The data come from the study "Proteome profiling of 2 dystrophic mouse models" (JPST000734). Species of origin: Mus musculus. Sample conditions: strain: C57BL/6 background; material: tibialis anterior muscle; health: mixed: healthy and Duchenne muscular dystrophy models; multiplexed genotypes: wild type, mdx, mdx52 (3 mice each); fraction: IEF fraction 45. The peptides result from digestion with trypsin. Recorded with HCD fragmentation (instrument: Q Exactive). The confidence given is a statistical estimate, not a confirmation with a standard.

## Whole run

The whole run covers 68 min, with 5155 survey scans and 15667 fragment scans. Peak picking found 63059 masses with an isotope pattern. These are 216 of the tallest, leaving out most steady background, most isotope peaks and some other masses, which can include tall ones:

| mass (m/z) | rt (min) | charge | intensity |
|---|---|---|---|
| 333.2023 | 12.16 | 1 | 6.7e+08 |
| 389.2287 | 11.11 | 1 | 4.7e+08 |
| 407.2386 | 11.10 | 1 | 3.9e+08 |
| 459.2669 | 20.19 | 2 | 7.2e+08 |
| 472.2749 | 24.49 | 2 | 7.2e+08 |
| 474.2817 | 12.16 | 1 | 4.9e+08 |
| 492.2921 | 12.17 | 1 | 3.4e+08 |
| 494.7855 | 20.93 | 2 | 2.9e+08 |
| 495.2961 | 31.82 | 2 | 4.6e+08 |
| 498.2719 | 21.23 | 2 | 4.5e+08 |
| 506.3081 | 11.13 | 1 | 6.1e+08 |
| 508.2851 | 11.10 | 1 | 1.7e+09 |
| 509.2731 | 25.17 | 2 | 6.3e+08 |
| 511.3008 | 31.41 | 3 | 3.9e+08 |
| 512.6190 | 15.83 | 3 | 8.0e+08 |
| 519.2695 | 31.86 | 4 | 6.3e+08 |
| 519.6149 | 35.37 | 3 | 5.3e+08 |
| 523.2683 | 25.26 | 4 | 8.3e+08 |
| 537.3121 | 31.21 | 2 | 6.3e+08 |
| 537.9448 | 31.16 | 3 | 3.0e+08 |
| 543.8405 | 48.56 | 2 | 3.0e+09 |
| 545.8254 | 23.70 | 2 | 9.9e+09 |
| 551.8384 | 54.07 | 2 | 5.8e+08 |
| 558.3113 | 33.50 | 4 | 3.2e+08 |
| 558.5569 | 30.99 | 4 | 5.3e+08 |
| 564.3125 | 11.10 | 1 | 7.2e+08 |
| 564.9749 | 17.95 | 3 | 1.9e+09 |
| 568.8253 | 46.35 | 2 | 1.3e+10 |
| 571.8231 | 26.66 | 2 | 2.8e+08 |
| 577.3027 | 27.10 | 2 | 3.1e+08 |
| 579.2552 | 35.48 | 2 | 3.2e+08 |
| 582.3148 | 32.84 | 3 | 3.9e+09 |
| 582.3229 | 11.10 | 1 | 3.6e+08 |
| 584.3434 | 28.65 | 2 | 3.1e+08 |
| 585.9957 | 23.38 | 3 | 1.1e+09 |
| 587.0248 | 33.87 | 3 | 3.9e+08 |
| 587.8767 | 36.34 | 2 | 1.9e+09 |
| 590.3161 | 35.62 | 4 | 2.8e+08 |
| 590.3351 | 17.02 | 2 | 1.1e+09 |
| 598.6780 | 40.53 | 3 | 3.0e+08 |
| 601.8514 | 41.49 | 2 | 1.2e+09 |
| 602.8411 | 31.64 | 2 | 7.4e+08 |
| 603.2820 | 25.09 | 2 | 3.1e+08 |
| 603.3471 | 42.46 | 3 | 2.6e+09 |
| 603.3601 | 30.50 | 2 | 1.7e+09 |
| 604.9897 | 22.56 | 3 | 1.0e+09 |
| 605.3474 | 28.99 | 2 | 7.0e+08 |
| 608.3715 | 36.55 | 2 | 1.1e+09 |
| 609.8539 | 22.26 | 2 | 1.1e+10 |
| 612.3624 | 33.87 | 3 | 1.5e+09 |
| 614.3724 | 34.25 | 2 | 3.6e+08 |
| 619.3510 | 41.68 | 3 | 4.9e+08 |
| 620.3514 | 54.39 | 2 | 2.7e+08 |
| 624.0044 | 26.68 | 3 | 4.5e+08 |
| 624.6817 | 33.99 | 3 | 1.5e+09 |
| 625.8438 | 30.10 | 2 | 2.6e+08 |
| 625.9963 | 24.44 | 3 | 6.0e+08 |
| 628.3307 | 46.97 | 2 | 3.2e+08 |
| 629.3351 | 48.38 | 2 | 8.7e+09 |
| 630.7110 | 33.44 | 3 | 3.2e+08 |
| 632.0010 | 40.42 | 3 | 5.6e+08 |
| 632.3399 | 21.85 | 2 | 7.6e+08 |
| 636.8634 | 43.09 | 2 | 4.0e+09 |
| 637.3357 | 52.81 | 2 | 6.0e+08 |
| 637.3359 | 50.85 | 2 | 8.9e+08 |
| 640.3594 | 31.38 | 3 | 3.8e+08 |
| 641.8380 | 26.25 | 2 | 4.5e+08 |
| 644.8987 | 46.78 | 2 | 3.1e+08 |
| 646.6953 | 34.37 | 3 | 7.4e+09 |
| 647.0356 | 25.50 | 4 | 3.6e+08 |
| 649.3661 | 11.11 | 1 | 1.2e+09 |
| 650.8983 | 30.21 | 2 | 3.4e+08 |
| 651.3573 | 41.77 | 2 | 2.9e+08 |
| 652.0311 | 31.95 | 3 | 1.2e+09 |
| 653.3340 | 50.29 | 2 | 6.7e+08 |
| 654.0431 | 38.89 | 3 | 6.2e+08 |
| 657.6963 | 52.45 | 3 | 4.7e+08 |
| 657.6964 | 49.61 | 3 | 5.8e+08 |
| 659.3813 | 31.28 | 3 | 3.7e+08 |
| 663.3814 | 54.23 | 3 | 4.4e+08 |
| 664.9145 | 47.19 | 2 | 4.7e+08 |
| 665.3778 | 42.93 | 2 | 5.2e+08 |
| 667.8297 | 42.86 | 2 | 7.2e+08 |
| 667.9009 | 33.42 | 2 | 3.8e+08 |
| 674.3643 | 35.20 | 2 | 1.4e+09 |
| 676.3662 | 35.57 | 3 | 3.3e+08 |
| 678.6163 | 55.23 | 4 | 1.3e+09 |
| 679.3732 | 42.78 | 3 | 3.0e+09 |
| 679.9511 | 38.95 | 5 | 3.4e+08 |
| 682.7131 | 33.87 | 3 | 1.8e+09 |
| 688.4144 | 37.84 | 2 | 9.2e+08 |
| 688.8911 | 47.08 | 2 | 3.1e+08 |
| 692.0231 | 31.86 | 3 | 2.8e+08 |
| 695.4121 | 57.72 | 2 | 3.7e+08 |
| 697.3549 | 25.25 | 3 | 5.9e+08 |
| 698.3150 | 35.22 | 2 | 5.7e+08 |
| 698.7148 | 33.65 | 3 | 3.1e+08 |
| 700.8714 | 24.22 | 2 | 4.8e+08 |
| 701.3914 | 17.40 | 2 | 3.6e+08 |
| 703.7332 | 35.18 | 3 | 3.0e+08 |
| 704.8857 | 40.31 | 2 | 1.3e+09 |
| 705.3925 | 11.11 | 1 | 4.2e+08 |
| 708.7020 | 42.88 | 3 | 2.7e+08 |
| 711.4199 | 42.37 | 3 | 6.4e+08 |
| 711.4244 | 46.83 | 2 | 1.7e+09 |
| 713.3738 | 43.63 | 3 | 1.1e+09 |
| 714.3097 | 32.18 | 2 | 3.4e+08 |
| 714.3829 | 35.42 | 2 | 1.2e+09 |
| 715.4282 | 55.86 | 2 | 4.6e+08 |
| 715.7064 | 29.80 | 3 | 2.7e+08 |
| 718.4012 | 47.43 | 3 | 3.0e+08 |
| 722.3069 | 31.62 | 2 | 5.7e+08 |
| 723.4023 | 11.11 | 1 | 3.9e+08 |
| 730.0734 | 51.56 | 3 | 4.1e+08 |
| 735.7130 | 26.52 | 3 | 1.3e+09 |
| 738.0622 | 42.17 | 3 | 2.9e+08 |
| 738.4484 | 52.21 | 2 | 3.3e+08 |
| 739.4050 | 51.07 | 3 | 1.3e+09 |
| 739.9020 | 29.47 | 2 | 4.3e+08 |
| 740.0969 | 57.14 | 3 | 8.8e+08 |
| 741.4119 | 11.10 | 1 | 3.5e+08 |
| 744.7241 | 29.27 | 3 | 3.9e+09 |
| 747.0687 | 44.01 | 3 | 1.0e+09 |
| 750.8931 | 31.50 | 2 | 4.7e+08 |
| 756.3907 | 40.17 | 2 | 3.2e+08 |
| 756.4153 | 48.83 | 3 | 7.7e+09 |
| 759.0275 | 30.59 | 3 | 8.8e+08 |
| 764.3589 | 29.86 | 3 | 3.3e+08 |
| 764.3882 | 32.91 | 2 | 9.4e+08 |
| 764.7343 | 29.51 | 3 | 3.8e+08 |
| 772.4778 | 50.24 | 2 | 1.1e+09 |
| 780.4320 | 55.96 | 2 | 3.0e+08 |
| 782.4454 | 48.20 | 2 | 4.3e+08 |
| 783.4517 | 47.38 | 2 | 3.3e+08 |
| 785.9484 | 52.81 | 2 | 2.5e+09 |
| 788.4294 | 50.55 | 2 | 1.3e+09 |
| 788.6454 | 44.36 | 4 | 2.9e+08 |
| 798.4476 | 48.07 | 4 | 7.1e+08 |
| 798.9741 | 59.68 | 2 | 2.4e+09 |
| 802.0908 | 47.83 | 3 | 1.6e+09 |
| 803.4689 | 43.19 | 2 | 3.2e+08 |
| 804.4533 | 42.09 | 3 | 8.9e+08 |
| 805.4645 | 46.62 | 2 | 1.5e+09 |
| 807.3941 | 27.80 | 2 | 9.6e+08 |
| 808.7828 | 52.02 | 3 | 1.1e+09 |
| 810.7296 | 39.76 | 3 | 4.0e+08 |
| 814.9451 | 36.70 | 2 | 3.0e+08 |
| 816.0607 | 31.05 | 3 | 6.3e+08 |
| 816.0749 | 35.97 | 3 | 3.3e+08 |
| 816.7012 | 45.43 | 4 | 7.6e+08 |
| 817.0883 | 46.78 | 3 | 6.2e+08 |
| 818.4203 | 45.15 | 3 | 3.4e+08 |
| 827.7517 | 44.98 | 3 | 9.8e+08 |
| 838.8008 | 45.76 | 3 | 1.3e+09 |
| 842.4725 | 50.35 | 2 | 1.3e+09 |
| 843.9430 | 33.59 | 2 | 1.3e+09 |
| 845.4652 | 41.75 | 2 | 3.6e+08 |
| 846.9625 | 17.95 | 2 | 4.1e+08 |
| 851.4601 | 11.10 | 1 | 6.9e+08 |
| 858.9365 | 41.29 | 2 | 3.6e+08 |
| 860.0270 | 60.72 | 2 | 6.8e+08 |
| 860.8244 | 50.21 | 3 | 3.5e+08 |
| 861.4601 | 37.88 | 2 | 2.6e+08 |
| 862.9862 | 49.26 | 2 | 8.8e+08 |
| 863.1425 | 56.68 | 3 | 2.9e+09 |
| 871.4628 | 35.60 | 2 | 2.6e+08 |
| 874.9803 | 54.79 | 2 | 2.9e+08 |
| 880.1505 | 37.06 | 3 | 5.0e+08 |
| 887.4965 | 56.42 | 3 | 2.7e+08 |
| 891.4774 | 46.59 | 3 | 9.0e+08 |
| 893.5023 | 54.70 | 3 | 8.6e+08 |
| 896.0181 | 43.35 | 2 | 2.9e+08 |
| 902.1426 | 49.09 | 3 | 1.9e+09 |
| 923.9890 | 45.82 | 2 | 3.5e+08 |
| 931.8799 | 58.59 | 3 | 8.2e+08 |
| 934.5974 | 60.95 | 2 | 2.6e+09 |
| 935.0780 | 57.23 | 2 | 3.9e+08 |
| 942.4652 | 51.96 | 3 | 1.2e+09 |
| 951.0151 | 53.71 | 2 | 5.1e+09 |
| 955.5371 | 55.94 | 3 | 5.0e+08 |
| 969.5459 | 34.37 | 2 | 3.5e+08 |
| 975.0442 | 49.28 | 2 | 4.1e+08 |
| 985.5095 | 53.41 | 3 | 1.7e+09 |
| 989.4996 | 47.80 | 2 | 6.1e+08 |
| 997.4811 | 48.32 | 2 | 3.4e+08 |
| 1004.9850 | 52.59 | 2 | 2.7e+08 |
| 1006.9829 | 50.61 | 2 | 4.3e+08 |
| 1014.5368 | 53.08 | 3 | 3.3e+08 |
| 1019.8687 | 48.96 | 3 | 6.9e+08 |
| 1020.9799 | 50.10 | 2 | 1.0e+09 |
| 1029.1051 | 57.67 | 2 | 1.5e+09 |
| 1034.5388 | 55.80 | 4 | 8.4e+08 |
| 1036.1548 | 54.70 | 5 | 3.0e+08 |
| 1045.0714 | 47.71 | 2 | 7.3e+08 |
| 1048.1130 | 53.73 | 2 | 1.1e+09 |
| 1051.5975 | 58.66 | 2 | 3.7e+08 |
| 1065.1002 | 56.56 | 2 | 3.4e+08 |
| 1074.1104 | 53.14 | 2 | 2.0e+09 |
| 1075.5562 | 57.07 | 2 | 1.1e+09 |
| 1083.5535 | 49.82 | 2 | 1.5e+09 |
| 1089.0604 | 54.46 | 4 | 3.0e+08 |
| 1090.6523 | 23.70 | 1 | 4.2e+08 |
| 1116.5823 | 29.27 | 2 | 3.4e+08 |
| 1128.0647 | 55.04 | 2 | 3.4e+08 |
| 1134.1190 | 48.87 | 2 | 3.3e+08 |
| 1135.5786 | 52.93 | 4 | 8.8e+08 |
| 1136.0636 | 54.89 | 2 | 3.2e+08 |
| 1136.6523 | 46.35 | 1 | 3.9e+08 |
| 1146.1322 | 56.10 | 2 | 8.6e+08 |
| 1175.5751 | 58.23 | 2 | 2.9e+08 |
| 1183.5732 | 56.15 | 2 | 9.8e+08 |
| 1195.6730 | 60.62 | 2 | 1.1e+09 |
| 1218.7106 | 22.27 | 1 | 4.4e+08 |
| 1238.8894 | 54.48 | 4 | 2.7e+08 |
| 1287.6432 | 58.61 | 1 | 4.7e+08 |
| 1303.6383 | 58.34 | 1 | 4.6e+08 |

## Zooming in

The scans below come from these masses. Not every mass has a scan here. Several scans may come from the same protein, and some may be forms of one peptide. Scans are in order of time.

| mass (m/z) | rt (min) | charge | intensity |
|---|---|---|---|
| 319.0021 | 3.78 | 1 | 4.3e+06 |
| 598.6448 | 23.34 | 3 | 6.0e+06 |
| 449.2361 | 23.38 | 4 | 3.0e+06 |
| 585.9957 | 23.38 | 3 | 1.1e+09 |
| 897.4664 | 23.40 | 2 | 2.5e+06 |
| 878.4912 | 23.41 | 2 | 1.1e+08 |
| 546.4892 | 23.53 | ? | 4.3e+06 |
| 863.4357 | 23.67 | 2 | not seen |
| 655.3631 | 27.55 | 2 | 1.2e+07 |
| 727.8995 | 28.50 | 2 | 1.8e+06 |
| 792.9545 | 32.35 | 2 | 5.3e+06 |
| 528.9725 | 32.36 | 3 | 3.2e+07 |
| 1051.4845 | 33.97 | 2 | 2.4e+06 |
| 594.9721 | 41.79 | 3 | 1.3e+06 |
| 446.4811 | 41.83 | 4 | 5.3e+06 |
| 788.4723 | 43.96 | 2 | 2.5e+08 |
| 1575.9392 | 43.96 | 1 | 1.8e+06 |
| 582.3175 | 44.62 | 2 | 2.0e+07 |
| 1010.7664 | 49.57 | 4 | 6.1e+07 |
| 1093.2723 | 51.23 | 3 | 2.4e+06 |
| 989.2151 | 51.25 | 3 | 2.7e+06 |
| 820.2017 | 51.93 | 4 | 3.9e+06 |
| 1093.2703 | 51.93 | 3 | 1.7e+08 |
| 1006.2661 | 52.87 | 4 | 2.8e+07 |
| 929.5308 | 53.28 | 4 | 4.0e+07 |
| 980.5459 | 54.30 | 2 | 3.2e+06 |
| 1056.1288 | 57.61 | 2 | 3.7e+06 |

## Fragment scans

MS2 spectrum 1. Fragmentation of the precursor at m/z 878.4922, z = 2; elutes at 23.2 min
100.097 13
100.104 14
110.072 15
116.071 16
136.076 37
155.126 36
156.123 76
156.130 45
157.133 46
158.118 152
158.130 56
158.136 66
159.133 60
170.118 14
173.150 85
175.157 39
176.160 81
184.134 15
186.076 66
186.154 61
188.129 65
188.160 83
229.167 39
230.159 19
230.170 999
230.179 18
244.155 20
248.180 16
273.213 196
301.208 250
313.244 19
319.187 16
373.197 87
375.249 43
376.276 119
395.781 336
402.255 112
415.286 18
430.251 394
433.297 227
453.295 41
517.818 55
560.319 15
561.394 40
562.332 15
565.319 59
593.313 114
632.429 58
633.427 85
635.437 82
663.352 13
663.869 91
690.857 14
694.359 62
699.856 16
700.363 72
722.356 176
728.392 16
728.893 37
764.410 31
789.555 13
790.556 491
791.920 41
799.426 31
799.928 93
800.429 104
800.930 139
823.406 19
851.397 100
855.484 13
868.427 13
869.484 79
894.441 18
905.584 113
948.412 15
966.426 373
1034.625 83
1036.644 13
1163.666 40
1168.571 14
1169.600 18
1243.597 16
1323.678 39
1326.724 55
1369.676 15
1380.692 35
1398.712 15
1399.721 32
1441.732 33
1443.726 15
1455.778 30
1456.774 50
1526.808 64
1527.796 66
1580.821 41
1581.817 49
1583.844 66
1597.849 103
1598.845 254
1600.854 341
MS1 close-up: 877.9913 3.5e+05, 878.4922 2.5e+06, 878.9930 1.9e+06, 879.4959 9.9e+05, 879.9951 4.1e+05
Ions assigned: 136.076 imm Y; 230.170 intact tag; 273.213 a1; 301.208 b1; 376.276 y1; 402.255 a2; 415.286 y2-H2O; 430.251 b2; 433.297 y2; 453.295 y4++; 517.818 y5++; 565.319 a3; 593.313 b3; 663.869 y7++; 690.857 b8++; 694.359 a4; 722.356 b4; 728.392 y8++; 790.556 y3; 823.406 a5; 851.397 b5; 869.484 precursor-H2O++; 905.584 y4; 948.412 b6-H2O; 966.426 b6; 1034.625 y5; 1163.666 y6; 1323.678 b7; 1326.724 y7; 1455.778 y8; 1456.774 y8 isotope
Candidate sequences:
  [+229.1629]-AEYEEDK[+229.1629]GK[+229.1629]	99%

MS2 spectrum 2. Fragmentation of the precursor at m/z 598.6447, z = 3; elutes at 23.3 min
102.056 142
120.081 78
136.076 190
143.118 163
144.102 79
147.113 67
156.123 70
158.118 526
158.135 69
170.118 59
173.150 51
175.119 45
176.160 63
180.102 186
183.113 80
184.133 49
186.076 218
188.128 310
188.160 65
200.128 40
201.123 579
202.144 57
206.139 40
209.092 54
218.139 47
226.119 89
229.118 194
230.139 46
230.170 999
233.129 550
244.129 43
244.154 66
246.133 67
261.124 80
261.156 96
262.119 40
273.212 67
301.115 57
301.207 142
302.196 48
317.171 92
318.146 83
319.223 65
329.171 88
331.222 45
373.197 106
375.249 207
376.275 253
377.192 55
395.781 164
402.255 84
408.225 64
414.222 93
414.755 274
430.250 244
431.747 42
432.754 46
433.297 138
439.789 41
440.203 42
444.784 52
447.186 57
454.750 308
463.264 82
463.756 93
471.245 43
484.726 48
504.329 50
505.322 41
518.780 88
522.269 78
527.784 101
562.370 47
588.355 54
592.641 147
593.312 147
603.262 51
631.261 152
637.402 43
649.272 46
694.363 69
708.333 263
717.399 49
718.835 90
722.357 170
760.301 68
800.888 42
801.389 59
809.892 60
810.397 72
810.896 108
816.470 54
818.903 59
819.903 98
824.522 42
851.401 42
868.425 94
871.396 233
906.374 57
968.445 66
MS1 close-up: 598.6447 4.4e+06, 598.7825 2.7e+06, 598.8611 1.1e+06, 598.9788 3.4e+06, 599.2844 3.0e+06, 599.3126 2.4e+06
Compared with scan 1, the neutral mass is about 37.94 Da heavier. Shared peaks include scan 1's b1, b2, b3, b4, b5, y1 and y2.
Ions assigned: 102.056 imm E; 136.076 imm Y; 230.170 intact tag; 273.212 a1; 301.207 b1; 376.275 y1; 395.781 y3++; 402.255 a2; 430.250 b2; 433.297 y2; 463.264 y4-H2O++; 463.756 y4-NH3++; 527.784 y5-H2O++; 592.641 precursor-H2O+++; 593.312 b3; 694.363 a4; 722.357 b4; 851.401 b5
Candidate sequences:
  [+229.1629]-AEYEEDK[+229.1629]GK[+229.1629] and a calcium ion in place of two protons (+37.947 Da), position not fixed by the fragments	90%

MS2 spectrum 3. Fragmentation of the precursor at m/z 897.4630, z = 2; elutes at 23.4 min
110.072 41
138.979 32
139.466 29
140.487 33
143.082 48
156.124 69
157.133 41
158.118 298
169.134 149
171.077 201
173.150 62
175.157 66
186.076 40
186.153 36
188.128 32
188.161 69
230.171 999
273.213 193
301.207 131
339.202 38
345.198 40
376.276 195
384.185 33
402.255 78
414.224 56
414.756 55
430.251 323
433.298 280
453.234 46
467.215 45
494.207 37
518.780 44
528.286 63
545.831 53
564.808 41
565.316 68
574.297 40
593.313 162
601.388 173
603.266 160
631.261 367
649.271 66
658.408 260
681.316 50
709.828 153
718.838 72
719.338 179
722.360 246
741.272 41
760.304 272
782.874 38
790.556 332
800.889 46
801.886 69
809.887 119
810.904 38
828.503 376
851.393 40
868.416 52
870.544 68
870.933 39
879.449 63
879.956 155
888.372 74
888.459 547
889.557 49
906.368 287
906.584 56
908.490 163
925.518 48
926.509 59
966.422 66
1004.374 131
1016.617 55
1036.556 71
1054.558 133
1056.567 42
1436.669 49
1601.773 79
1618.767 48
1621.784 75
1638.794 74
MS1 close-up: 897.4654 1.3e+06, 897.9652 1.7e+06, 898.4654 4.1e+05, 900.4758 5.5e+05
The same neutral mass as scan 2, at another charge and at about the same time. Shared peaks include that scan's b1, b2, b3, b4, b5, y1 and y2.
Ions assigned: 230.171 intact tag; 273.213 a1; 301.207 b1; 376.276 y1; 402.255 a2; 430.251 b2; 433.298 y2; 565.316 a3; 593.313 b3; 681.316 b7++; 709.828 b8++; 722.360 b4; 790.556 y3; 851.393 b5; 888.459 precursor-H2O++; 925.518 y4-H2O; 926.509 y4-NH3; 1004.374 b6; 1054.558 y5-H2O
Candidate sequences:
  [+229.1629]-AEYEEDK[+229.1629]GK[+229.1629] + a calcium ion in place of two protons (+37.947 Da) (site open)	90%

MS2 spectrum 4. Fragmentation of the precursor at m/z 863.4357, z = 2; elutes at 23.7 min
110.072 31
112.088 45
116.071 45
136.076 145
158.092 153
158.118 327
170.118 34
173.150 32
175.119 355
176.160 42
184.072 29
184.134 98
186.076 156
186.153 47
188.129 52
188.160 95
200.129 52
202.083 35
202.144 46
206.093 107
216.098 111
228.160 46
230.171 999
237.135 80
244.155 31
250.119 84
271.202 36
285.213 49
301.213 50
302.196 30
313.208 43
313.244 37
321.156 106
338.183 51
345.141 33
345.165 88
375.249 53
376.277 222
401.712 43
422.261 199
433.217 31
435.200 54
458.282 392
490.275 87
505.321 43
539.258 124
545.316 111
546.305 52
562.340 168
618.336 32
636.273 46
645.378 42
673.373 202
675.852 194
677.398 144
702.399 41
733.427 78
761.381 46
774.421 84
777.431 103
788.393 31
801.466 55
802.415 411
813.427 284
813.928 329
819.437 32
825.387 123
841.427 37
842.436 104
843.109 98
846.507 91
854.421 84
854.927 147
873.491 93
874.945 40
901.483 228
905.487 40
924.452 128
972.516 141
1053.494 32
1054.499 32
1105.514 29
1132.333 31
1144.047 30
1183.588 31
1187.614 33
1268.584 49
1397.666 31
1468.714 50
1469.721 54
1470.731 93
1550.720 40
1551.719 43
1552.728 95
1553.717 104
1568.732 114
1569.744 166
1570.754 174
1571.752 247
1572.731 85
Ions assigned: 112.088 imm R-NH3; 136.076 imm Y; 158.092 y1-NH3; 175.119 y1; 230.171 intact tag; 321.156 y2-NH3; 338.183 y2; 345.141 internal-SQE; 435.200 y3-NH3; 458.282 b1; 539.258 y4; 545.316 b2; 636.273 y5-NH3; 645.378 a3; 673.373 b3; 774.421 a4; 802.415 b4; 825.387 y7; 854.421 precursor-H2O++; 854.927 precursor-NH3++; 873.491 a5; 901.483 b5; 924.452 y8; 972.516 b6; 1053.494 y9; 1054.499 y9 isotope; 1187.614 b8; 1268.584 y11
Candidate sequences:
  [+229.1629]-K[+100.0160]SQEVATNSNYR	90%

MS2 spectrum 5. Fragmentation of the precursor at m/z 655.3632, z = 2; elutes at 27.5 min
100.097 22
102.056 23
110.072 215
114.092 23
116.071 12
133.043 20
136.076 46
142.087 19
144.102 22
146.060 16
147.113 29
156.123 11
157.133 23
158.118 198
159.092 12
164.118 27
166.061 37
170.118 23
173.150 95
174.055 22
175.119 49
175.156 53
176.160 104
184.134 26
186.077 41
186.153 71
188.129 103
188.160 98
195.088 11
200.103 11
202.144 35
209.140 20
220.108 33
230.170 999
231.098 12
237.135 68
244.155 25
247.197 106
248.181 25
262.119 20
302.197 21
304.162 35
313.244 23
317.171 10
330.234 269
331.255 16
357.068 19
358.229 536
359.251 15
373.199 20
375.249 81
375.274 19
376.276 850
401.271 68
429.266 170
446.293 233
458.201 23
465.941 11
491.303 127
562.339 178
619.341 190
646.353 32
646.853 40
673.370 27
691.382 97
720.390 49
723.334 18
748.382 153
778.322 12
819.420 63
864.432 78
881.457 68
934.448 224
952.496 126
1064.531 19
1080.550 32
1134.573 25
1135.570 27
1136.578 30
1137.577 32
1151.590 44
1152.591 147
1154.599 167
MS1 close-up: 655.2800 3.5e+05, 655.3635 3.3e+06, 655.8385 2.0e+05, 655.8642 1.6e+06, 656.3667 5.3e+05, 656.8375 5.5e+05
Ions assigned: 102.056 imm E; 159.092 imm W; 230.170 intact tag; 262.119 internal-AW[+3.9949]; 330.234 a1; 358.229 b1; 359.251 y1-NH3; 376.276 y1; 401.271 a2; 429.266 b2; 491.303 y2; 562.339 y3; 619.341 b3; 646.353 precursor-H2O++; 646.853 precursor-NH3++; 673.370 y4-H2O; 691.382 y4; 720.390 a4; 748.382 b4; 819.420 b5; 864.432 y5-NH3; 881.457 y5; 934.448 b6; 952.496 y6
Candidate sequences:
  [+229.1629]-QAW[+3.9949]EADK[+229.1629]	90%

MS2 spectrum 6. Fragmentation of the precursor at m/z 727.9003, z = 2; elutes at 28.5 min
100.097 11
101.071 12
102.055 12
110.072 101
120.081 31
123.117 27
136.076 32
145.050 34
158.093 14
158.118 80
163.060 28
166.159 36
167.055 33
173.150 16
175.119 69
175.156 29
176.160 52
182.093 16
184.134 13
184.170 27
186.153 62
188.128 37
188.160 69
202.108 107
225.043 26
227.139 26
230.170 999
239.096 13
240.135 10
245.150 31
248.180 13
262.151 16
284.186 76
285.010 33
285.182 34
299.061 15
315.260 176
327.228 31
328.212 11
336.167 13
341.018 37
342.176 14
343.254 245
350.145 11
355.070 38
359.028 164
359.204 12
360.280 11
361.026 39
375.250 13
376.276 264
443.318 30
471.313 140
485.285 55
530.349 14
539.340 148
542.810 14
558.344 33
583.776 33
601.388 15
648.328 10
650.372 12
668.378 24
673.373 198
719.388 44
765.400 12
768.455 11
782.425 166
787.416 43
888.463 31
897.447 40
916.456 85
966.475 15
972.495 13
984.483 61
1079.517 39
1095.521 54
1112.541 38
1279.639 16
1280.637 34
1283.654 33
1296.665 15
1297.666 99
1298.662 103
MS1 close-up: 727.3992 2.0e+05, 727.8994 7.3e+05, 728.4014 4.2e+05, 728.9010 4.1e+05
Ions assigned: 101.071 imm Q; 102.055 imm E; 136.076 imm Y; 230.170 intact tag; 315.260 a1; 343.254 b1; 376.276 y1; 443.318 a2; 471.313 b2; 530.349 a3; 539.340 y2; 558.344 b3; 650.372 y3-H2O; 668.378 y3; 673.373 b4; 719.388 precursor-NH3++; 765.400 y4-NH3; 782.425 y4; 787.416 b5; 888.463 a6; 897.447 y5; 916.456 b6; 966.475 y6-H2O; 984.483 y6; 1079.517 b7; 1095.521 y7-NH3; 1112.541 y7
Candidate sequences:
  [+229.1629]-IQSDNEYK[+229.1629]	99%

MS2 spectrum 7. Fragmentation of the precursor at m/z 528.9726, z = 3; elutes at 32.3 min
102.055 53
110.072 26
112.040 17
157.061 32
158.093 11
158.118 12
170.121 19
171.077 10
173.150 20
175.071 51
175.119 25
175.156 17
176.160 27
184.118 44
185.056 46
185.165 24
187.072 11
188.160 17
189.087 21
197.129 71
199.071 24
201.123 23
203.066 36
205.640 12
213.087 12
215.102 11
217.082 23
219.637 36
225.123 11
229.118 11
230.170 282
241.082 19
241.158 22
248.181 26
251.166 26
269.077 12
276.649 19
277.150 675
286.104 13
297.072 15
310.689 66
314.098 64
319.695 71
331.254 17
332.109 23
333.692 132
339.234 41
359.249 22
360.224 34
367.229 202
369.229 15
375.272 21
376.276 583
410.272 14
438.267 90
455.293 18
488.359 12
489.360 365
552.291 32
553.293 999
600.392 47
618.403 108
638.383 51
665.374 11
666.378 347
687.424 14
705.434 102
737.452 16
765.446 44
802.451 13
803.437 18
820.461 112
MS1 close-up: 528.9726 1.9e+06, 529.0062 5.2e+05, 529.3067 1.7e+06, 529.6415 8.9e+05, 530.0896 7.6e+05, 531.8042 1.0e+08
Ions assigned: 102.055 imm E; 110.072 imm H; 175.071 internal-N[+0.9840]S-CO; 184.118 b1++; 185.056 internal-N[+0.9840]S-H2O; 187.072 internal-AD; 189.087 internal-SE-CO; 199.071 internal-SE-H2O; 201.123 internal-DL-CO; 203.066 internal-N[+0.9840]S; 215.102 internal-VN[+0.9840]; 217.082 internal-SE; 219.637 b2++; 229.118 internal-DL; 230.170 intact tag; 277.150 b3++; 314.098 internal-N[+0.9840]SE-H2O; 332.109 internal-N[+0.9840]SE; 333.692 b4++; 339.234 a1; 359.249 y1-NH3; 367.229 b1; 376.276 y1; 410.272 a2; 438.267 b2; 489.360 y2; 553.293 b3; 600.392 y3-H2O; 618.403 y3; 638.383 a4; 666.378 b4; 687.424 y4-H2O; 705.434 y4; 737.452 a5; 765.446 b5; 802.451 y5-H2O; 803.437 y5-NH3; 820.461 y5
Candidate sequences:
  [+229.1629]-HADLVN[+0.9840]SELK[+229.1629]	99%

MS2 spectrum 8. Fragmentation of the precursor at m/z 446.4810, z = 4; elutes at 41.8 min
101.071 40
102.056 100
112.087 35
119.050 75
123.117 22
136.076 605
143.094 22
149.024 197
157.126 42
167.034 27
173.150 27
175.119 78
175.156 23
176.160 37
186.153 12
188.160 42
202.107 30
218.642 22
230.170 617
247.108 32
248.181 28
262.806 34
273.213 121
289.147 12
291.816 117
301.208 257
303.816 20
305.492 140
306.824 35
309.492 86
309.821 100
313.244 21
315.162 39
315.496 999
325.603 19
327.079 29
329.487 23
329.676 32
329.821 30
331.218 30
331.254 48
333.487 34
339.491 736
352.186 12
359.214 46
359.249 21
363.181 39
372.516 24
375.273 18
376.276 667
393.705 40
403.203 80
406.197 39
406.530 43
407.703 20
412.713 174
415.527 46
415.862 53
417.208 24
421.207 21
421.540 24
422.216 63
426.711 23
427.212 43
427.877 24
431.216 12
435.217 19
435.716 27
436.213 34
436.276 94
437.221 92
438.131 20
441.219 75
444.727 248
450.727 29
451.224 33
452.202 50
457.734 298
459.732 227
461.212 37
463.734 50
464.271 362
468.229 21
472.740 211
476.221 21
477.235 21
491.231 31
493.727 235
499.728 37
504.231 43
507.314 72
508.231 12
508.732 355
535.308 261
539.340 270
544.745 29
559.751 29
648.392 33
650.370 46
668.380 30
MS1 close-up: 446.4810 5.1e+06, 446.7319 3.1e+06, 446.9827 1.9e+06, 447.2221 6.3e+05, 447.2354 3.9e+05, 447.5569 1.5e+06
Ions assigned: 101.071 imm Q; 102.056 imm E; 136.076 imm Y; 230.170 intact tag; 273.213 a1; 301.208 b1; 359.249 y1-NH3; 376.276 y1; 436.276 a2; 452.202 y5-NH3++; 464.271 b2; 504.231 y6++; 507.314 a3; 535.308 b3; 539.340 y2; 559.751 y7-NH3++; 648.392 b4; 650.370 y3-H2O; 668.380 y3
Candidate sequences:
  [+229.1629]-AYALQSDVEYK[+229.1629] with a calcium ion in place of two protons (+37.947 Da); the site is not settled	90%

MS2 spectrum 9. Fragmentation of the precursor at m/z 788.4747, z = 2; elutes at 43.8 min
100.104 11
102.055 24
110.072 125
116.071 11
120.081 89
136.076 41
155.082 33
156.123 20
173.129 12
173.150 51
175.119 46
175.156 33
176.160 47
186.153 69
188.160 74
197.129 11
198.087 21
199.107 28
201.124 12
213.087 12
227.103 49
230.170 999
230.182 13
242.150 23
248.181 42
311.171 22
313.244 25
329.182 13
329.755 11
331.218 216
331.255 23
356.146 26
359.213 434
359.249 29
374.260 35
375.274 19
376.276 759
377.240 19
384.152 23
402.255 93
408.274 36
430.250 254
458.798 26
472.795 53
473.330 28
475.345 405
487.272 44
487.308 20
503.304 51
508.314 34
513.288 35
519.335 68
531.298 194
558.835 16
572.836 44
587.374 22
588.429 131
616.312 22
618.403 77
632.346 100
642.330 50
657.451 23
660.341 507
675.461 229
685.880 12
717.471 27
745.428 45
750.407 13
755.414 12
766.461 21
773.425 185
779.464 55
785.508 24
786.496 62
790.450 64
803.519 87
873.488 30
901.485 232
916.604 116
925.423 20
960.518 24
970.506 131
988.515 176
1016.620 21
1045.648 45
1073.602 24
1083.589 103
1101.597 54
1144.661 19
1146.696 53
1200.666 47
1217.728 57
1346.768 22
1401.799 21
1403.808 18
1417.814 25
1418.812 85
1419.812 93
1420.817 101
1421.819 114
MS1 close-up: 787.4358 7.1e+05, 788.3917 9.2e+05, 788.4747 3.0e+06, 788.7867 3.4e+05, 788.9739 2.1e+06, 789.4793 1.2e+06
Ions assigned: 102.055 imm E; 173.129 internal-SI-CO; 201.124 internal-SI; 230.170 intact tag; 242.150 internal-LQ; 311.171 internal-LQS-H2O; 329.182 internal-LQS; 331.218 a1; 359.213 b1; 359.249 y1-NH3; 376.276 y1; 430.250 b2; 475.345 y2; 503.304 a3; 513.288 b3-H2O; 531.298 b3; 588.429 y3; 632.346 a4; 642.330 b4-H2O; 657.451 y4-H2O; 660.341 b4; 675.461 y4; 745.428 a5; 755.414 b5-H2O; 773.425 b5; 779.464 precursor-H2O++; 785.508 y5-H2O; 786.496 y5-NH3; 803.519 y5; 873.488 a6; 901.485 b6; 916.604 y6; 960.518 a7; 970.506 b7-H2O; 988.515 b7; 1045.648 y7; 1073.602 a8; 1083.589 b8-H2O; 1101.597 b8; 1146.696 y8; 1200.666 b9; 1217.728 y9
Candidate sequences:
  [+229.1629]-EATELQSIVK[+229.1629]	99%

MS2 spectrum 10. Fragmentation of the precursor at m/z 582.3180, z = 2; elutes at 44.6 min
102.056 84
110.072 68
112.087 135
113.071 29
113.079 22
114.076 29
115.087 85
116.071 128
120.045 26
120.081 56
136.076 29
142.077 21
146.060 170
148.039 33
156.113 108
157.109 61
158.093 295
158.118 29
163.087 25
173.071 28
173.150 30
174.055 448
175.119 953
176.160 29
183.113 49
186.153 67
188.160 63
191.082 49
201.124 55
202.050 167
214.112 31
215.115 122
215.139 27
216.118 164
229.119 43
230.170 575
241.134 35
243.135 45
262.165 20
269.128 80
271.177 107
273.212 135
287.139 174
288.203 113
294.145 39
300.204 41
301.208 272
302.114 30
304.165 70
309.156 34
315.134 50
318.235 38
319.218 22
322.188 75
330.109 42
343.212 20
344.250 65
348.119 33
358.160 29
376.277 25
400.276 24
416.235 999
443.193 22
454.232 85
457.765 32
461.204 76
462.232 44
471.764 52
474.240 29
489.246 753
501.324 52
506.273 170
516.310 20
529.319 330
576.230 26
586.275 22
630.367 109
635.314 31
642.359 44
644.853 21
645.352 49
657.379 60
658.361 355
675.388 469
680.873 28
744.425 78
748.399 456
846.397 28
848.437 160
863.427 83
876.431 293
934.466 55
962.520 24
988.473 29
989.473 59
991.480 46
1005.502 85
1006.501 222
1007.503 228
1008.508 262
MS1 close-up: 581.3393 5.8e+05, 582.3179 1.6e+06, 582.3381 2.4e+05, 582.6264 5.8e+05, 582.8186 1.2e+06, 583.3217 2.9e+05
Ions assigned: 102.056 imm E; 112.087 imm R-NH3; 157.109 y1-H2O; 158.093 y1-NH3; 175.119 y1; 201.124 internal-DL-CO; 215.139 internal-LE-CO; 229.119 internal-DL; 230.170 intact tag; 243.135 internal-LE; 271.177 y2-NH3; 273.212 a1; 288.203 y2; 301.208 b1; 309.156 y4-H2O++; 330.109 internal-EW[+31.9898]-H2O; 348.119 internal-EW[+31.9898]; 358.160 internal-DLE; 416.235 b2; 443.193 internal-LEW[+31.9898]-H2O; 461.204 internal-LEW[+31.9898]; 489.246 y3-NH3; 501.324 a3; 506.273 y3; 529.319 b3; 576.230 internal-DLEW[+31.9898]; 630.367 a4; 635.314 y4; 658.361 b4; 748.399 y5; 846.397 y6-NH3; 848.437 a5; 863.427 y6; 876.431 b5
Candidate sequences:
  [+229.1629]-ADLEW[+31.9898]LR	90%

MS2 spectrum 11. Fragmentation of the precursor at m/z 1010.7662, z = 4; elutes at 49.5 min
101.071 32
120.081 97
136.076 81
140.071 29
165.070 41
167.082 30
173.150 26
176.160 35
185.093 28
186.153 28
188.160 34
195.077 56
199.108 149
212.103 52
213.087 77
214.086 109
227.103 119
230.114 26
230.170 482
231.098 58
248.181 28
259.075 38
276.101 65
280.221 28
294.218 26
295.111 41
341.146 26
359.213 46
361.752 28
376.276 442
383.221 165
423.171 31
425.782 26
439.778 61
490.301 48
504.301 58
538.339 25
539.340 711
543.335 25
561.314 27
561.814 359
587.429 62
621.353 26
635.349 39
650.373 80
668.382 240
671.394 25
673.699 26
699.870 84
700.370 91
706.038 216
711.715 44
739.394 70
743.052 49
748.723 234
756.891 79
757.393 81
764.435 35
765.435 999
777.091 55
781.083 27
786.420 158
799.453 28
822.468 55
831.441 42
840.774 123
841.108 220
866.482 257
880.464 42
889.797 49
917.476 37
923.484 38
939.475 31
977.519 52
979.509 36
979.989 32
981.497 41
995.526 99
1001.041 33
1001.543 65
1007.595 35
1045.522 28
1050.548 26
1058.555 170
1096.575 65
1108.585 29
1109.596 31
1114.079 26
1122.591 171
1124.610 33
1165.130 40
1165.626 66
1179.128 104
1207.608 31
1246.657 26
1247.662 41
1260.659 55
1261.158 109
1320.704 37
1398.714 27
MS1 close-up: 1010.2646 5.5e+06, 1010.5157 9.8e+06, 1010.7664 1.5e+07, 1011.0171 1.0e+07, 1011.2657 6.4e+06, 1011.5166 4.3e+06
Ions assigned: 101.071 imm Q; 120.081 imm F; 136.076 imm Y; 199.108 internal-TP; 212.103 internal-QT-H2O; 213.087 internal-TE-H2O; 227.103 internal-PE; 230.114 internal-QT; 230.170 intact tag; 231.098 internal-TE; 276.101 internal-M[+15.9949]Q; 294.218 b1++; 295.111 internal-FM[+15.9949]; 376.276 y1; 383.221 y4++; 423.171 internal-FM[+15.9949]Q; 439.778 b3++; 504.301 b4++; 539.340 y2; 561.814 b5++; 587.429 b1; 635.349 b6++; 650.373 y3-H2O; 668.382 y3; 699.870 b7++; 700.370 b7++ isotope; 706.038 b11+++; 748.723 b12+++; 756.891 b8++; 757.393 b8++ isotope; 765.435 y4; 786.420 b13+++; 840.774 b14+++; 841.108 b14+++ isotope; 866.482 y5; 889.797 b15+++; 977.519 y6-H2O; 981.497 b17+++; 995.526 y6; 1001.041 b10++; 1001.543 b10++ isotope; 1007.595 b4; 1058.555 b11++; 1096.575 y7; 1114.079 b12-NH3++; 1122.591 b12++; 1179.128 b13++; 1207.608 y8-NH3; 1260.659 b14++; 1261.158 b14++ isotope
Candidate sequences:
  [+229.1629]-K[+229.1629]YQEDFENMK[+229.1629]DQIYFM[+15.9949]QTETPEYK[+229.1629] isolated at M+2	98%

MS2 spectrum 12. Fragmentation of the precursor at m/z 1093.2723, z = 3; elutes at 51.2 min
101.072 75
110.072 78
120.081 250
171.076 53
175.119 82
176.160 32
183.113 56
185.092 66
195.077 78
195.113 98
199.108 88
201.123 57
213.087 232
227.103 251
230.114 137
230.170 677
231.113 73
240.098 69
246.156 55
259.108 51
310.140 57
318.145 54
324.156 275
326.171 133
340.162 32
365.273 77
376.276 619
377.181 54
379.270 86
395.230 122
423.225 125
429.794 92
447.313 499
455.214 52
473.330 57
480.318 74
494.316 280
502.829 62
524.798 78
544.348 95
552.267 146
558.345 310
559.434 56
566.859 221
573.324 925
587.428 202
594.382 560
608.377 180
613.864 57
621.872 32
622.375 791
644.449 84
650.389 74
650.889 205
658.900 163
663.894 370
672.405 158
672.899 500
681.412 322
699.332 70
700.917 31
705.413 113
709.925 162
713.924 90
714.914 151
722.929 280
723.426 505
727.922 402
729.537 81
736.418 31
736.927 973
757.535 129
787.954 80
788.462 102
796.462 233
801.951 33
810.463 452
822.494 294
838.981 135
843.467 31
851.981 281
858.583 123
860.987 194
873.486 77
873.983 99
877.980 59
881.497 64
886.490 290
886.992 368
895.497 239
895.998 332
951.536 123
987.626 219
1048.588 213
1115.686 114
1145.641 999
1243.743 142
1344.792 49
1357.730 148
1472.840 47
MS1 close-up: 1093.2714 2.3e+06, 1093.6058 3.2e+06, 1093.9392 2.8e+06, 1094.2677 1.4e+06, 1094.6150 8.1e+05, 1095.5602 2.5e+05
Ions assigned: 101.072 imm Q; 120.081 imm F; 183.113 internal-SL-H2O; 185.092 internal-PD-CO; 195.113 internal-PP; 199.108 internal-PE-CO; 201.123 internal-SL; 213.087 internal-PD; 227.103 internal-PE; 230.114 internal-QT; 230.170 intact tag; 310.140 internal-PDP; 324.156 internal-PPE; 326.171 internal-LPD; 376.276 y1; 377.181 internal-TQF; 379.270 b3++; 423.225 internal-LPDP; 429.794 b4++; 447.313 y2; 455.214 internal-PEVE; 494.316 b5++; 524.798 y7++; 552.267 internal-PPEVE; 558.345 b6++; 559.434 a1; 573.324 y8++; 587.428 b1; 594.382 y3; 613.864 b7-NH3++; 622.375 b7++; 644.449 b2; 663.894 b8-H2O++; 672.899 b8++; 699.332 internal-PPEVEF; 705.413 y4-H2O; 723.426 y4; 727.922 b9-H2O++; 729.537 a3; 736.927 b9++; 757.535 b3; 801.951 b10-NH3++; 810.463 b10++; 822.494 y5; 851.981 b11-H2O++; 858.583 b4; 860.987 b11++; 895.497 b12-H2O++; 895.998 b12-H2O++ isotope; 951.536 y6; 987.626 b5; 1048.588 y7; 1115.686 b6; 1145.641 y8; 1243.743 b7; 1344.792 b8; 1357.730 y10; 1472.840 b9
Candidate sequences:
  [+229.1629]-K[+229.1629]GLTEQQTQFTSLPDPPEVEFAK[+229.1629]	99%

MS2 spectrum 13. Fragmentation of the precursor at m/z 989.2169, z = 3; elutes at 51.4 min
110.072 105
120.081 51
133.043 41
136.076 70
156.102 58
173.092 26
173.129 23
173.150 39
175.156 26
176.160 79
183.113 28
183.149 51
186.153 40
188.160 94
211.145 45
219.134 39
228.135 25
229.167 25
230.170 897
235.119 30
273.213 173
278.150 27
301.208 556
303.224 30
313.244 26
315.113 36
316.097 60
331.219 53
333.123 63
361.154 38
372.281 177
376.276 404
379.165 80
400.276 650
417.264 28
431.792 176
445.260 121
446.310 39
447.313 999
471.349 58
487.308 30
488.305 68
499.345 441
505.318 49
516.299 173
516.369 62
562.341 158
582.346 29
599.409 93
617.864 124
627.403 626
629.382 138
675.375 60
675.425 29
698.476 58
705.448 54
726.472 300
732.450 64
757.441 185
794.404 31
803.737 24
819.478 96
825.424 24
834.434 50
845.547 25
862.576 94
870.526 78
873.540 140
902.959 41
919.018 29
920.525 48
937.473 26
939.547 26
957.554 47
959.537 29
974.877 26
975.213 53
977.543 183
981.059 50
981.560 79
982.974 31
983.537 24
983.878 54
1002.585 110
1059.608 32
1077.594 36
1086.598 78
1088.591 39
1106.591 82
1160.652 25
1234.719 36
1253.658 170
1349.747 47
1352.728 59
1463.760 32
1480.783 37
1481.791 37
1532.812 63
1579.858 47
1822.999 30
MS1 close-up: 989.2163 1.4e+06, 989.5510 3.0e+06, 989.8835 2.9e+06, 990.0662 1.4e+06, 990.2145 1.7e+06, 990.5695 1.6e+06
Ions assigned: 136.076 imm Y; 230.170 intact tag; 303.224 a1; 331.219 b1; 376.276 y1; 417.264 a2; 431.792 y3++; 445.260 b2; 487.308 y2-H2O; 488.305 a3; 505.318 y2; 516.299 b3; 582.346 y5++; 617.864 y6++; 629.382 b4; 675.375 y7++; 757.441 b5; 845.547 y3-NH3; 862.576 y3; 870.526 b6; 939.547 b7-H2O; 957.554 b7; 1086.598 b8; 1234.719 y6; 1349.747 y7
Candidate sequences:
  [+229.1629]-TNALQISEPLYRDAWDK[+229.1629]EK[+229.1629] isolated at M+1	99%

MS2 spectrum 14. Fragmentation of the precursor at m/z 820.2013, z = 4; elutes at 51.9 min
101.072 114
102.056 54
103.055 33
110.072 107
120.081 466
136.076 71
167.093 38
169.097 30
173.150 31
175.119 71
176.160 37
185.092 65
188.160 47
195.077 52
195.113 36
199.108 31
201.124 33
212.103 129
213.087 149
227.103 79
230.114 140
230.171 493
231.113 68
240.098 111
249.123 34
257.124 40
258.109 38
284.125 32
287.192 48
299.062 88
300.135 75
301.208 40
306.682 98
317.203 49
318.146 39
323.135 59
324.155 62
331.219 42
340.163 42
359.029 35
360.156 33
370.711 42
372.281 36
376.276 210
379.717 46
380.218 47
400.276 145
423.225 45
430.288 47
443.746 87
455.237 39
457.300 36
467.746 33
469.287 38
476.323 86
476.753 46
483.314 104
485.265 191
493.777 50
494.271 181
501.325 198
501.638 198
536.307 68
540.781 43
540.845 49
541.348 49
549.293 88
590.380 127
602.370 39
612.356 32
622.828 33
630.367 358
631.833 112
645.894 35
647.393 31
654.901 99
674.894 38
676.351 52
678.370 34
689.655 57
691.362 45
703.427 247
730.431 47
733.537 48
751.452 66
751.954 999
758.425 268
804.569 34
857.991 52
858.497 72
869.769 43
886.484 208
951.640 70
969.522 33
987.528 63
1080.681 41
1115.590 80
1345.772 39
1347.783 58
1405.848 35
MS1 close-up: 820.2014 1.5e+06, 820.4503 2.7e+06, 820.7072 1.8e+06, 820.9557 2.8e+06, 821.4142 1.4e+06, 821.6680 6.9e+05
Ions assigned: 101.072 imm Q; 102.056 imm E; 120.081 imm F; 185.092 internal-PD-CO; 195.113 internal-PP; 199.108 internal-PE-CO; 201.124 internal-SL; 212.103 internal-QT-H2O; 213.087 internal-PD; 227.103 internal-PE; 230.114 internal-QT; 230.171 intact tag; 231.113 internal-FT-H2O; 240.098 internal-EQ-H2O; 249.123 internal-FT; 257.124 internal-QQ; 258.109 internal-EQ; 287.192 b1; 324.155 internal-PPE; 372.281 a2; 376.276 y1; 400.276 b2; 423.225 internal-LPDP; 469.287 y8+++; 476.323 y4++; 483.314 b3-H2O; 501.325 b3; 501.638 y9+++; 540.845 y5++; 541.348 y5++ isotope; 590.380 y6++; 602.370 a4; 612.356 b4-H2O; 630.367 b4; 645.894 y7-H2O++; 654.901 y7++; 703.427 y8++; 730.431 a5; 733.537 y2; 751.954 y9++; 758.425 b5; 804.569 y3; 857.991 y11++; 858.497 y11++ isotope; 886.484 b6; 951.640 y4; 969.522 b7-H2O; 987.528 b7; 1080.681 y5; 1115.590 b8; 1405.848 y8
Candidate sequences:
  [+229.1629]-GLTEQQTQFTSLPDPPEVEFAK[+229.1629]K[+229.1629]	99%

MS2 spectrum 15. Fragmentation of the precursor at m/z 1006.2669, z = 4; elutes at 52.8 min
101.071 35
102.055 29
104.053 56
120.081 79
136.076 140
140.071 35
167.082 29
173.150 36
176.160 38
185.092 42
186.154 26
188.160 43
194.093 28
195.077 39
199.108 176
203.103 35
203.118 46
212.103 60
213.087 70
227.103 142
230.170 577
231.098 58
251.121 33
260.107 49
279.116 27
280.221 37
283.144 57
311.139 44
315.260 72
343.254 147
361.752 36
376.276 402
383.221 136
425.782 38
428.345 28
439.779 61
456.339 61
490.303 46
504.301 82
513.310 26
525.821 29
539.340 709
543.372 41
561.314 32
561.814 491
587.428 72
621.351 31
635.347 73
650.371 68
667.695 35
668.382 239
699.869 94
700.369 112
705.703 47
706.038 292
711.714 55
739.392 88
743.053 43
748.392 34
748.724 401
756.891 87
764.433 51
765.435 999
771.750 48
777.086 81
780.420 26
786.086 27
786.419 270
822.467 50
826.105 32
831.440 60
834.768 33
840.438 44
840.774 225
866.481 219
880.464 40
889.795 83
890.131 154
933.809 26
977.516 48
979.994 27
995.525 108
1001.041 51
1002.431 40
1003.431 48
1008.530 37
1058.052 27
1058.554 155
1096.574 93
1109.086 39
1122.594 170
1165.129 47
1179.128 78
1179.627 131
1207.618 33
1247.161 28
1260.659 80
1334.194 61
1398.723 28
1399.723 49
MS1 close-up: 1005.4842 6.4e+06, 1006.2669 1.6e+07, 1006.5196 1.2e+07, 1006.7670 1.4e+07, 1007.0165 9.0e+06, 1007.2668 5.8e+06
Ions assigned: 101.071 imm Q; 102.055 imm E; 104.053 imm M; 120.081 imm F; 136.076 imm Y; 199.108 internal-TP; 203.103 internal-TE-CO; 213.087 internal-TE-H2O; 227.103 internal-PE; 230.170 intact tag; 231.098 internal-TE; 251.121 internal-FM-CO; 260.107 internal-MQ; 279.116 internal-FM; 283.144 internal-YF-CO; 311.139 internal-YF; 376.276 y1; 383.221 y4++; 439.779 b3++; 504.301 b4++; 539.340 y2; 561.814 b5++; 587.428 b1; 635.347 b6++; 650.371 y3-H2O; 667.695 b10+++; 668.382 y3; 699.869 b7++; 700.369 b7++ isotope; 706.038 b11+++; 748.724 b12+++; 756.891 b8++; 765.435 y4; 786.419 b13+++; 840.774 b14+++; 866.481 y5; 889.795 b15+++; 890.131 b15+++ isotope; 977.516 y6-H2O; 995.525 y6; 1001.041 b10++; 1058.554 b11++; 1096.574 y7; 1179.128 b13++; 1179.627 b13++ isotope; 1260.659 b14++; 1334.194 b15++; 1398.723 b7; 1399.723 b16++
Candidate sequences:
  [+229.1629]-K[+229.1629]YQEDFENMK[+229.1629]DQIYFMQTETPEYK[+229.1629]	99%

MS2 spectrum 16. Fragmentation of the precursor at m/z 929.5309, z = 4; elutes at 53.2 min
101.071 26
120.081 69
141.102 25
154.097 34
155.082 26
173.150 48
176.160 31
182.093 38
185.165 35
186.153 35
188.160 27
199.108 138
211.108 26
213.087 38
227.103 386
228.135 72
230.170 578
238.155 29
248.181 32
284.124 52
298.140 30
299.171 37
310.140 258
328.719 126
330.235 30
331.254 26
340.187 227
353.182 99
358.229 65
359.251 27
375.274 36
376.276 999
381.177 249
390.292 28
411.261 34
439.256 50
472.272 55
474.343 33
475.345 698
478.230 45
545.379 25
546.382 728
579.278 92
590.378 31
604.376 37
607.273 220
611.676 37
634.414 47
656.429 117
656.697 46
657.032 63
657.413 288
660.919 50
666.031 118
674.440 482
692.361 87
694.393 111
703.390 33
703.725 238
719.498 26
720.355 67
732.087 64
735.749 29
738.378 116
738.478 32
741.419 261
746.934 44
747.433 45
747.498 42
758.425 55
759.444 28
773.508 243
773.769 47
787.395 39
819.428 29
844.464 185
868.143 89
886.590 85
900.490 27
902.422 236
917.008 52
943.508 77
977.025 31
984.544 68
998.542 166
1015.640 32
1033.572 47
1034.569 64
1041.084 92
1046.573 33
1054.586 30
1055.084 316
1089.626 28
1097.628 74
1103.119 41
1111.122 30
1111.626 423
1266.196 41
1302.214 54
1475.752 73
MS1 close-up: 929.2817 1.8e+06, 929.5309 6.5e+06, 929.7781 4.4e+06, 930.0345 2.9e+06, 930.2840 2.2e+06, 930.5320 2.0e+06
Ions assigned: 101.071 imm Q; 199.108 internal-PE-CO; 213.087 internal-PD; 227.103 internal-PE; 228.135 internal-VQ; 230.170 intact tag; 284.124 internal-PDA; 298.140 internal-APE; 299.171 internal-VQA; 310.140 internal-PPD; 330.235 a1; 340.187 internal-PEL; 358.229 b1; 359.251 y1-NH3; 376.276 y1; 381.177 internal-PPDA; 439.256 internal-PELV; 472.272 b2; 475.345 y2; 478.230 internal-PPDAP; 546.382 y3; 607.273 internal-PPDAPE; 611.676 b9+++; 634.414 internal-K[+229.1629]YL; 656.429 y4-H2O; 657.413 y4-NH3; 666.031 b10+++; 674.440 y4; 703.725 b11+++; 738.378 b8++; 741.419 b12+++; 746.934 y12++; 747.433 y12++ isotope; 747.498 internal-K[+229.1629]YLL; 773.508 y5; 773.769 b13+++; 787.395 b4; 844.464 b15+++; 868.143 b16+++; 886.590 y6; 900.490 b17+++; 902.422 b5; 917.008 b9++; 943.508 b18+++; 998.542 b10++; 1015.640 y7; 1046.573 b11-NH3++; 1055.084 b11++; 1103.119 b12-NH3++; 1111.626 b12++; 1266.196 b15++; 1475.752 b8
Candidate sequences:
  [+229.1629]-QNWEDTK[+229.1629]DK[+229.1629]YLLPPDAPELVQAVK[+229.1629] isolated at M+1	99%

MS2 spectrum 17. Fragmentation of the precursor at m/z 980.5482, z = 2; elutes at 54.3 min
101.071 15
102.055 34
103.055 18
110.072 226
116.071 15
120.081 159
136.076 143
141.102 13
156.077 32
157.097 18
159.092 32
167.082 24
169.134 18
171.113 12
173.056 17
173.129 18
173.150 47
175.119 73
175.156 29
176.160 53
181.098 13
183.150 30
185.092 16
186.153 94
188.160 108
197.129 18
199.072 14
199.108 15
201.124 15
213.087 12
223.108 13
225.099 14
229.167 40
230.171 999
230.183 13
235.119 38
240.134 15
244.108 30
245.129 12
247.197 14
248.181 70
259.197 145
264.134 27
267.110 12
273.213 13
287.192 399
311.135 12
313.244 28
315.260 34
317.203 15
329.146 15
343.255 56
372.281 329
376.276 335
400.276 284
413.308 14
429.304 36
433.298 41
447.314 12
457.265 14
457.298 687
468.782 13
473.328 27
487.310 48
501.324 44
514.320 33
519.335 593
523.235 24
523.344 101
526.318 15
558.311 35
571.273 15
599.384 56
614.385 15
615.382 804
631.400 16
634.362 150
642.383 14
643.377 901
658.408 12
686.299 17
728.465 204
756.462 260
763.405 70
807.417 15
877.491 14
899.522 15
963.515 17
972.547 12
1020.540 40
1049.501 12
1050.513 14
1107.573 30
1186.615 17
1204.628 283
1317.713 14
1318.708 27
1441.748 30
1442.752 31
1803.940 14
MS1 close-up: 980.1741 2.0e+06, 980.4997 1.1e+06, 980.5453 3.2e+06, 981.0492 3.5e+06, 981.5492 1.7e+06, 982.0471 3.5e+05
Ions assigned: 102.055 imm E; 157.097 internal-PS-CO; 159.092 imm W; 167.082 internal-PS-H2O; 171.113 internal-IG; 173.129 internal-SL-CO; 185.092 internal-PS; 201.124 internal-SL; 230.171 intact tag; 244.108 internal-GW; 259.197 a1; 287.192 b1; 329.146 internal-PSGS; 372.281 a2; 376.276 y1; 400.276 b2; 429.304 a3; 457.298 b3; 501.324 y2-H2O; 519.335 y2; 571.273 internal-PSGSLE; 615.382 a4; 634.362 y3; 643.377 b4; 728.465 a5; 756.462 b5; 763.405 y4; 963.515 y6; 1020.540 y7; 1107.573 y8; 1186.615 y9-H2O; 1204.628 y9; 1317.713 y10; 1441.748 b12; 1442.752 b12 isotope
Candidate sequences:
  [+229.1629]-GIGWIPSGSLEDE[+14.0157]K[+229.1629]	90%

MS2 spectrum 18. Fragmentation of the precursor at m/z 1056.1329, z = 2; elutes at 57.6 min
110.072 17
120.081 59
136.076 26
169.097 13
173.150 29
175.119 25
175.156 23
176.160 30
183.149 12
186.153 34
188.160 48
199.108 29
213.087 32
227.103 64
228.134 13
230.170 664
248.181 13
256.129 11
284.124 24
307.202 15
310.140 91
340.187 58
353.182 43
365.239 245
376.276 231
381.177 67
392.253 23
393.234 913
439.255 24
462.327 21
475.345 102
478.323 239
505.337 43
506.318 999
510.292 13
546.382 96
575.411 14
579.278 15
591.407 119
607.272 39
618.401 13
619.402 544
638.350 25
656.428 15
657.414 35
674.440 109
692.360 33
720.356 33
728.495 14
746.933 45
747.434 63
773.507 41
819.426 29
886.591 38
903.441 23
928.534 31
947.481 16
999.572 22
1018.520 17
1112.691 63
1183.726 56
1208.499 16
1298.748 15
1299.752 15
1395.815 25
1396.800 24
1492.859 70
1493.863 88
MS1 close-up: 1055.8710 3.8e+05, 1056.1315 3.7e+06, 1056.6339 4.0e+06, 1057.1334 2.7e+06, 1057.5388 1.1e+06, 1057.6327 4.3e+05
Ions assigned: 136.076 imm Y; 169.097 internal-AP; 199.108 internal-PE-CO; 213.087 internal-PD; 227.103 internal-PE; 228.134 internal-VQ; 230.170 intact tag; 284.124 internal-PDA; 310.140 internal-PPD; 340.187 internal-PEL; 365.239 a1; 376.276 y1; 381.177 internal-PPDA; 393.234 b1; 439.255 internal-PELV; 475.345 y2; 478.323 a2; 506.318 b2; 546.382 y3; 591.407 a3; 607.272 internal-PPDAPE; 619.402 b3; 638.350 internal-PELVQA; 656.428 y4-H2O; 657.414 y4-NH3; 674.440 y4; 746.933 y12++; 747.434 y12++ isotope; 773.507 y5; 886.591 y6; 928.534 b6; 999.572 b7; 1112.691 y8; 1183.726 y9; 1298.748 y10; 1299.752 y10 isotope; 1395.815 y11; 1492.859 y12; 1493.863 y12 isotope
Candidate sequences:
  [+229.1629]-YLLPPDAPELVQAVK[+229.1629]	99%

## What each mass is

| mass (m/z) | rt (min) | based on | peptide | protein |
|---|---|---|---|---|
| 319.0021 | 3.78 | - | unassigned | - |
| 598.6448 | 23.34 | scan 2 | [+229.1629]-AEYEEDK[+229.1629]GK[+229.1629] with a calcium ion in place of two protons (+37.947 Da) (unlocalised) | Neb |
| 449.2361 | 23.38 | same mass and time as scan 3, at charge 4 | [+229.1629]-AEYEEDK[+229.1629]GK[+229.1629] + a calcium ion in place of two protons (+37.947 Da) (site open) | Neb |
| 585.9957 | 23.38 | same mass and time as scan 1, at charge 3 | [+229.1629]-AEYEEDK[+229.1629]GK[+229.1629] | Neb |
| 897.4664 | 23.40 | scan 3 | [+229.1629]-AEYEEDK[+229.1629]GK[+229.1629] with a calcium ion in place of two protons (+37.947 Da); the site is not settled | Neb |
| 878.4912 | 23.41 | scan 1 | [+229.1629]-AEYEEDK[+229.1629]GK[+229.1629] | Neb |
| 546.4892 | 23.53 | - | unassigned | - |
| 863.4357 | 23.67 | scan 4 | [+229.1629]-K[+100.0160]SQEVATNSNYR | Neb |
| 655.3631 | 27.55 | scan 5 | [+229.1629]-QAW[+3.9949]EADK[+229.1629] | Neb |
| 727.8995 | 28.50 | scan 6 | [+229.1629]-IQSDNEYK[+229.1629] | Neb |
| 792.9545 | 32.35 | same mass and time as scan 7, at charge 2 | [+229.1629]-HADLVN[+0.9840]SELK[+229.1629] | Neb |
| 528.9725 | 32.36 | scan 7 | [+229.1629]-HADLVN[+0.9840]SELK[+229.1629] | Neb |
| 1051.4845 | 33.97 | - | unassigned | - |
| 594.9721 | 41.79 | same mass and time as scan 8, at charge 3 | [+229.1629]-AYALQSDVEYK[+229.1629] plus a calcium ion in place of two protons (+37.947 Da), site not determined | Neb |
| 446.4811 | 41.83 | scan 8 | [+229.1629]-AYALQSDVEYK[+229.1629] + a calcium ion in place of two protons (+37.947 Da) (site open) | Neb |
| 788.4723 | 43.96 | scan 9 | [+229.1629]-EATELQSIVK[+229.1629] | Neb |
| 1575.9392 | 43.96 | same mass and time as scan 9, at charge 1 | [+229.1629]-EATELQSIVK[+229.1629] | Neb |
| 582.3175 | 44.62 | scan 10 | [+229.1629]-ADLEW[+31.9898]LR | Neb |
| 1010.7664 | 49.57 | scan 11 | [+229.1629]-K[+229.1629]YQEDFENMK[+229.1629]DQIYFM[+15.9949]QTETPEYK[+229.1629] isolated at M+2 | Neb |
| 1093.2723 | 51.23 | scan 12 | [+229.1629]-K[+229.1629]GLTEQQTQFTSLPDPPEVEFAK[+229.1629] | Neb |
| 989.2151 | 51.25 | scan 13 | [+229.1629]-TNALQISEPLYRDAWDK[+229.1629]EK[+229.1629] isolated at M+1 | Neb |
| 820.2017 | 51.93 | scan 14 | [+229.1629]-GLTEQQTQFTSLPDPPEVEFAK[+229.1629]K[+229.1629] | Neb |
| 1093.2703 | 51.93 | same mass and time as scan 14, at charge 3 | [+229.1629]-GLTEQQTQFTSLPDPPEVEFAK[+229.1629]K[+229.1629] | Neb |
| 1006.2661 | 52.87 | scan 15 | [+229.1629]-K[+229.1629]YQEDFENMK[+229.1629]DQIYFMQTETPEYK[+229.1629] | Neb |
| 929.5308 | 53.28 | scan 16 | [+229.1629]-QNWEDTK[+229.1629]DK[+229.1629]YLLPPDAPELVQAVK[+229.1629] isolated at M+1 | Neb |
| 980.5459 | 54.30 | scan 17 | [+229.1629]-GIGWIPSGSLEDE[+14.0157]K[+229.1629] | Neb |
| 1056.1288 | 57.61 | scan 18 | [+229.1629]-YLLPPDAPELVQAVK[+229.1629] | Neb |

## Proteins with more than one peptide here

- Scans 1, 2, 3, 4, 5, 6, 7, 8, 9, 10, 11, 12, 13, 14, 15, 16, 17 and 18: 15 peptides of Nebulin (Neb, A0A571BF58). These scans cover residues 169-192, 239-262, 306-329, 702-710, 934-944, 1634-1645, 1990-1996, 2157-2164, 2659-2672, 3867-3873, 4409-4427, 5209-5218 and 6651-6660 of its 7523 residues.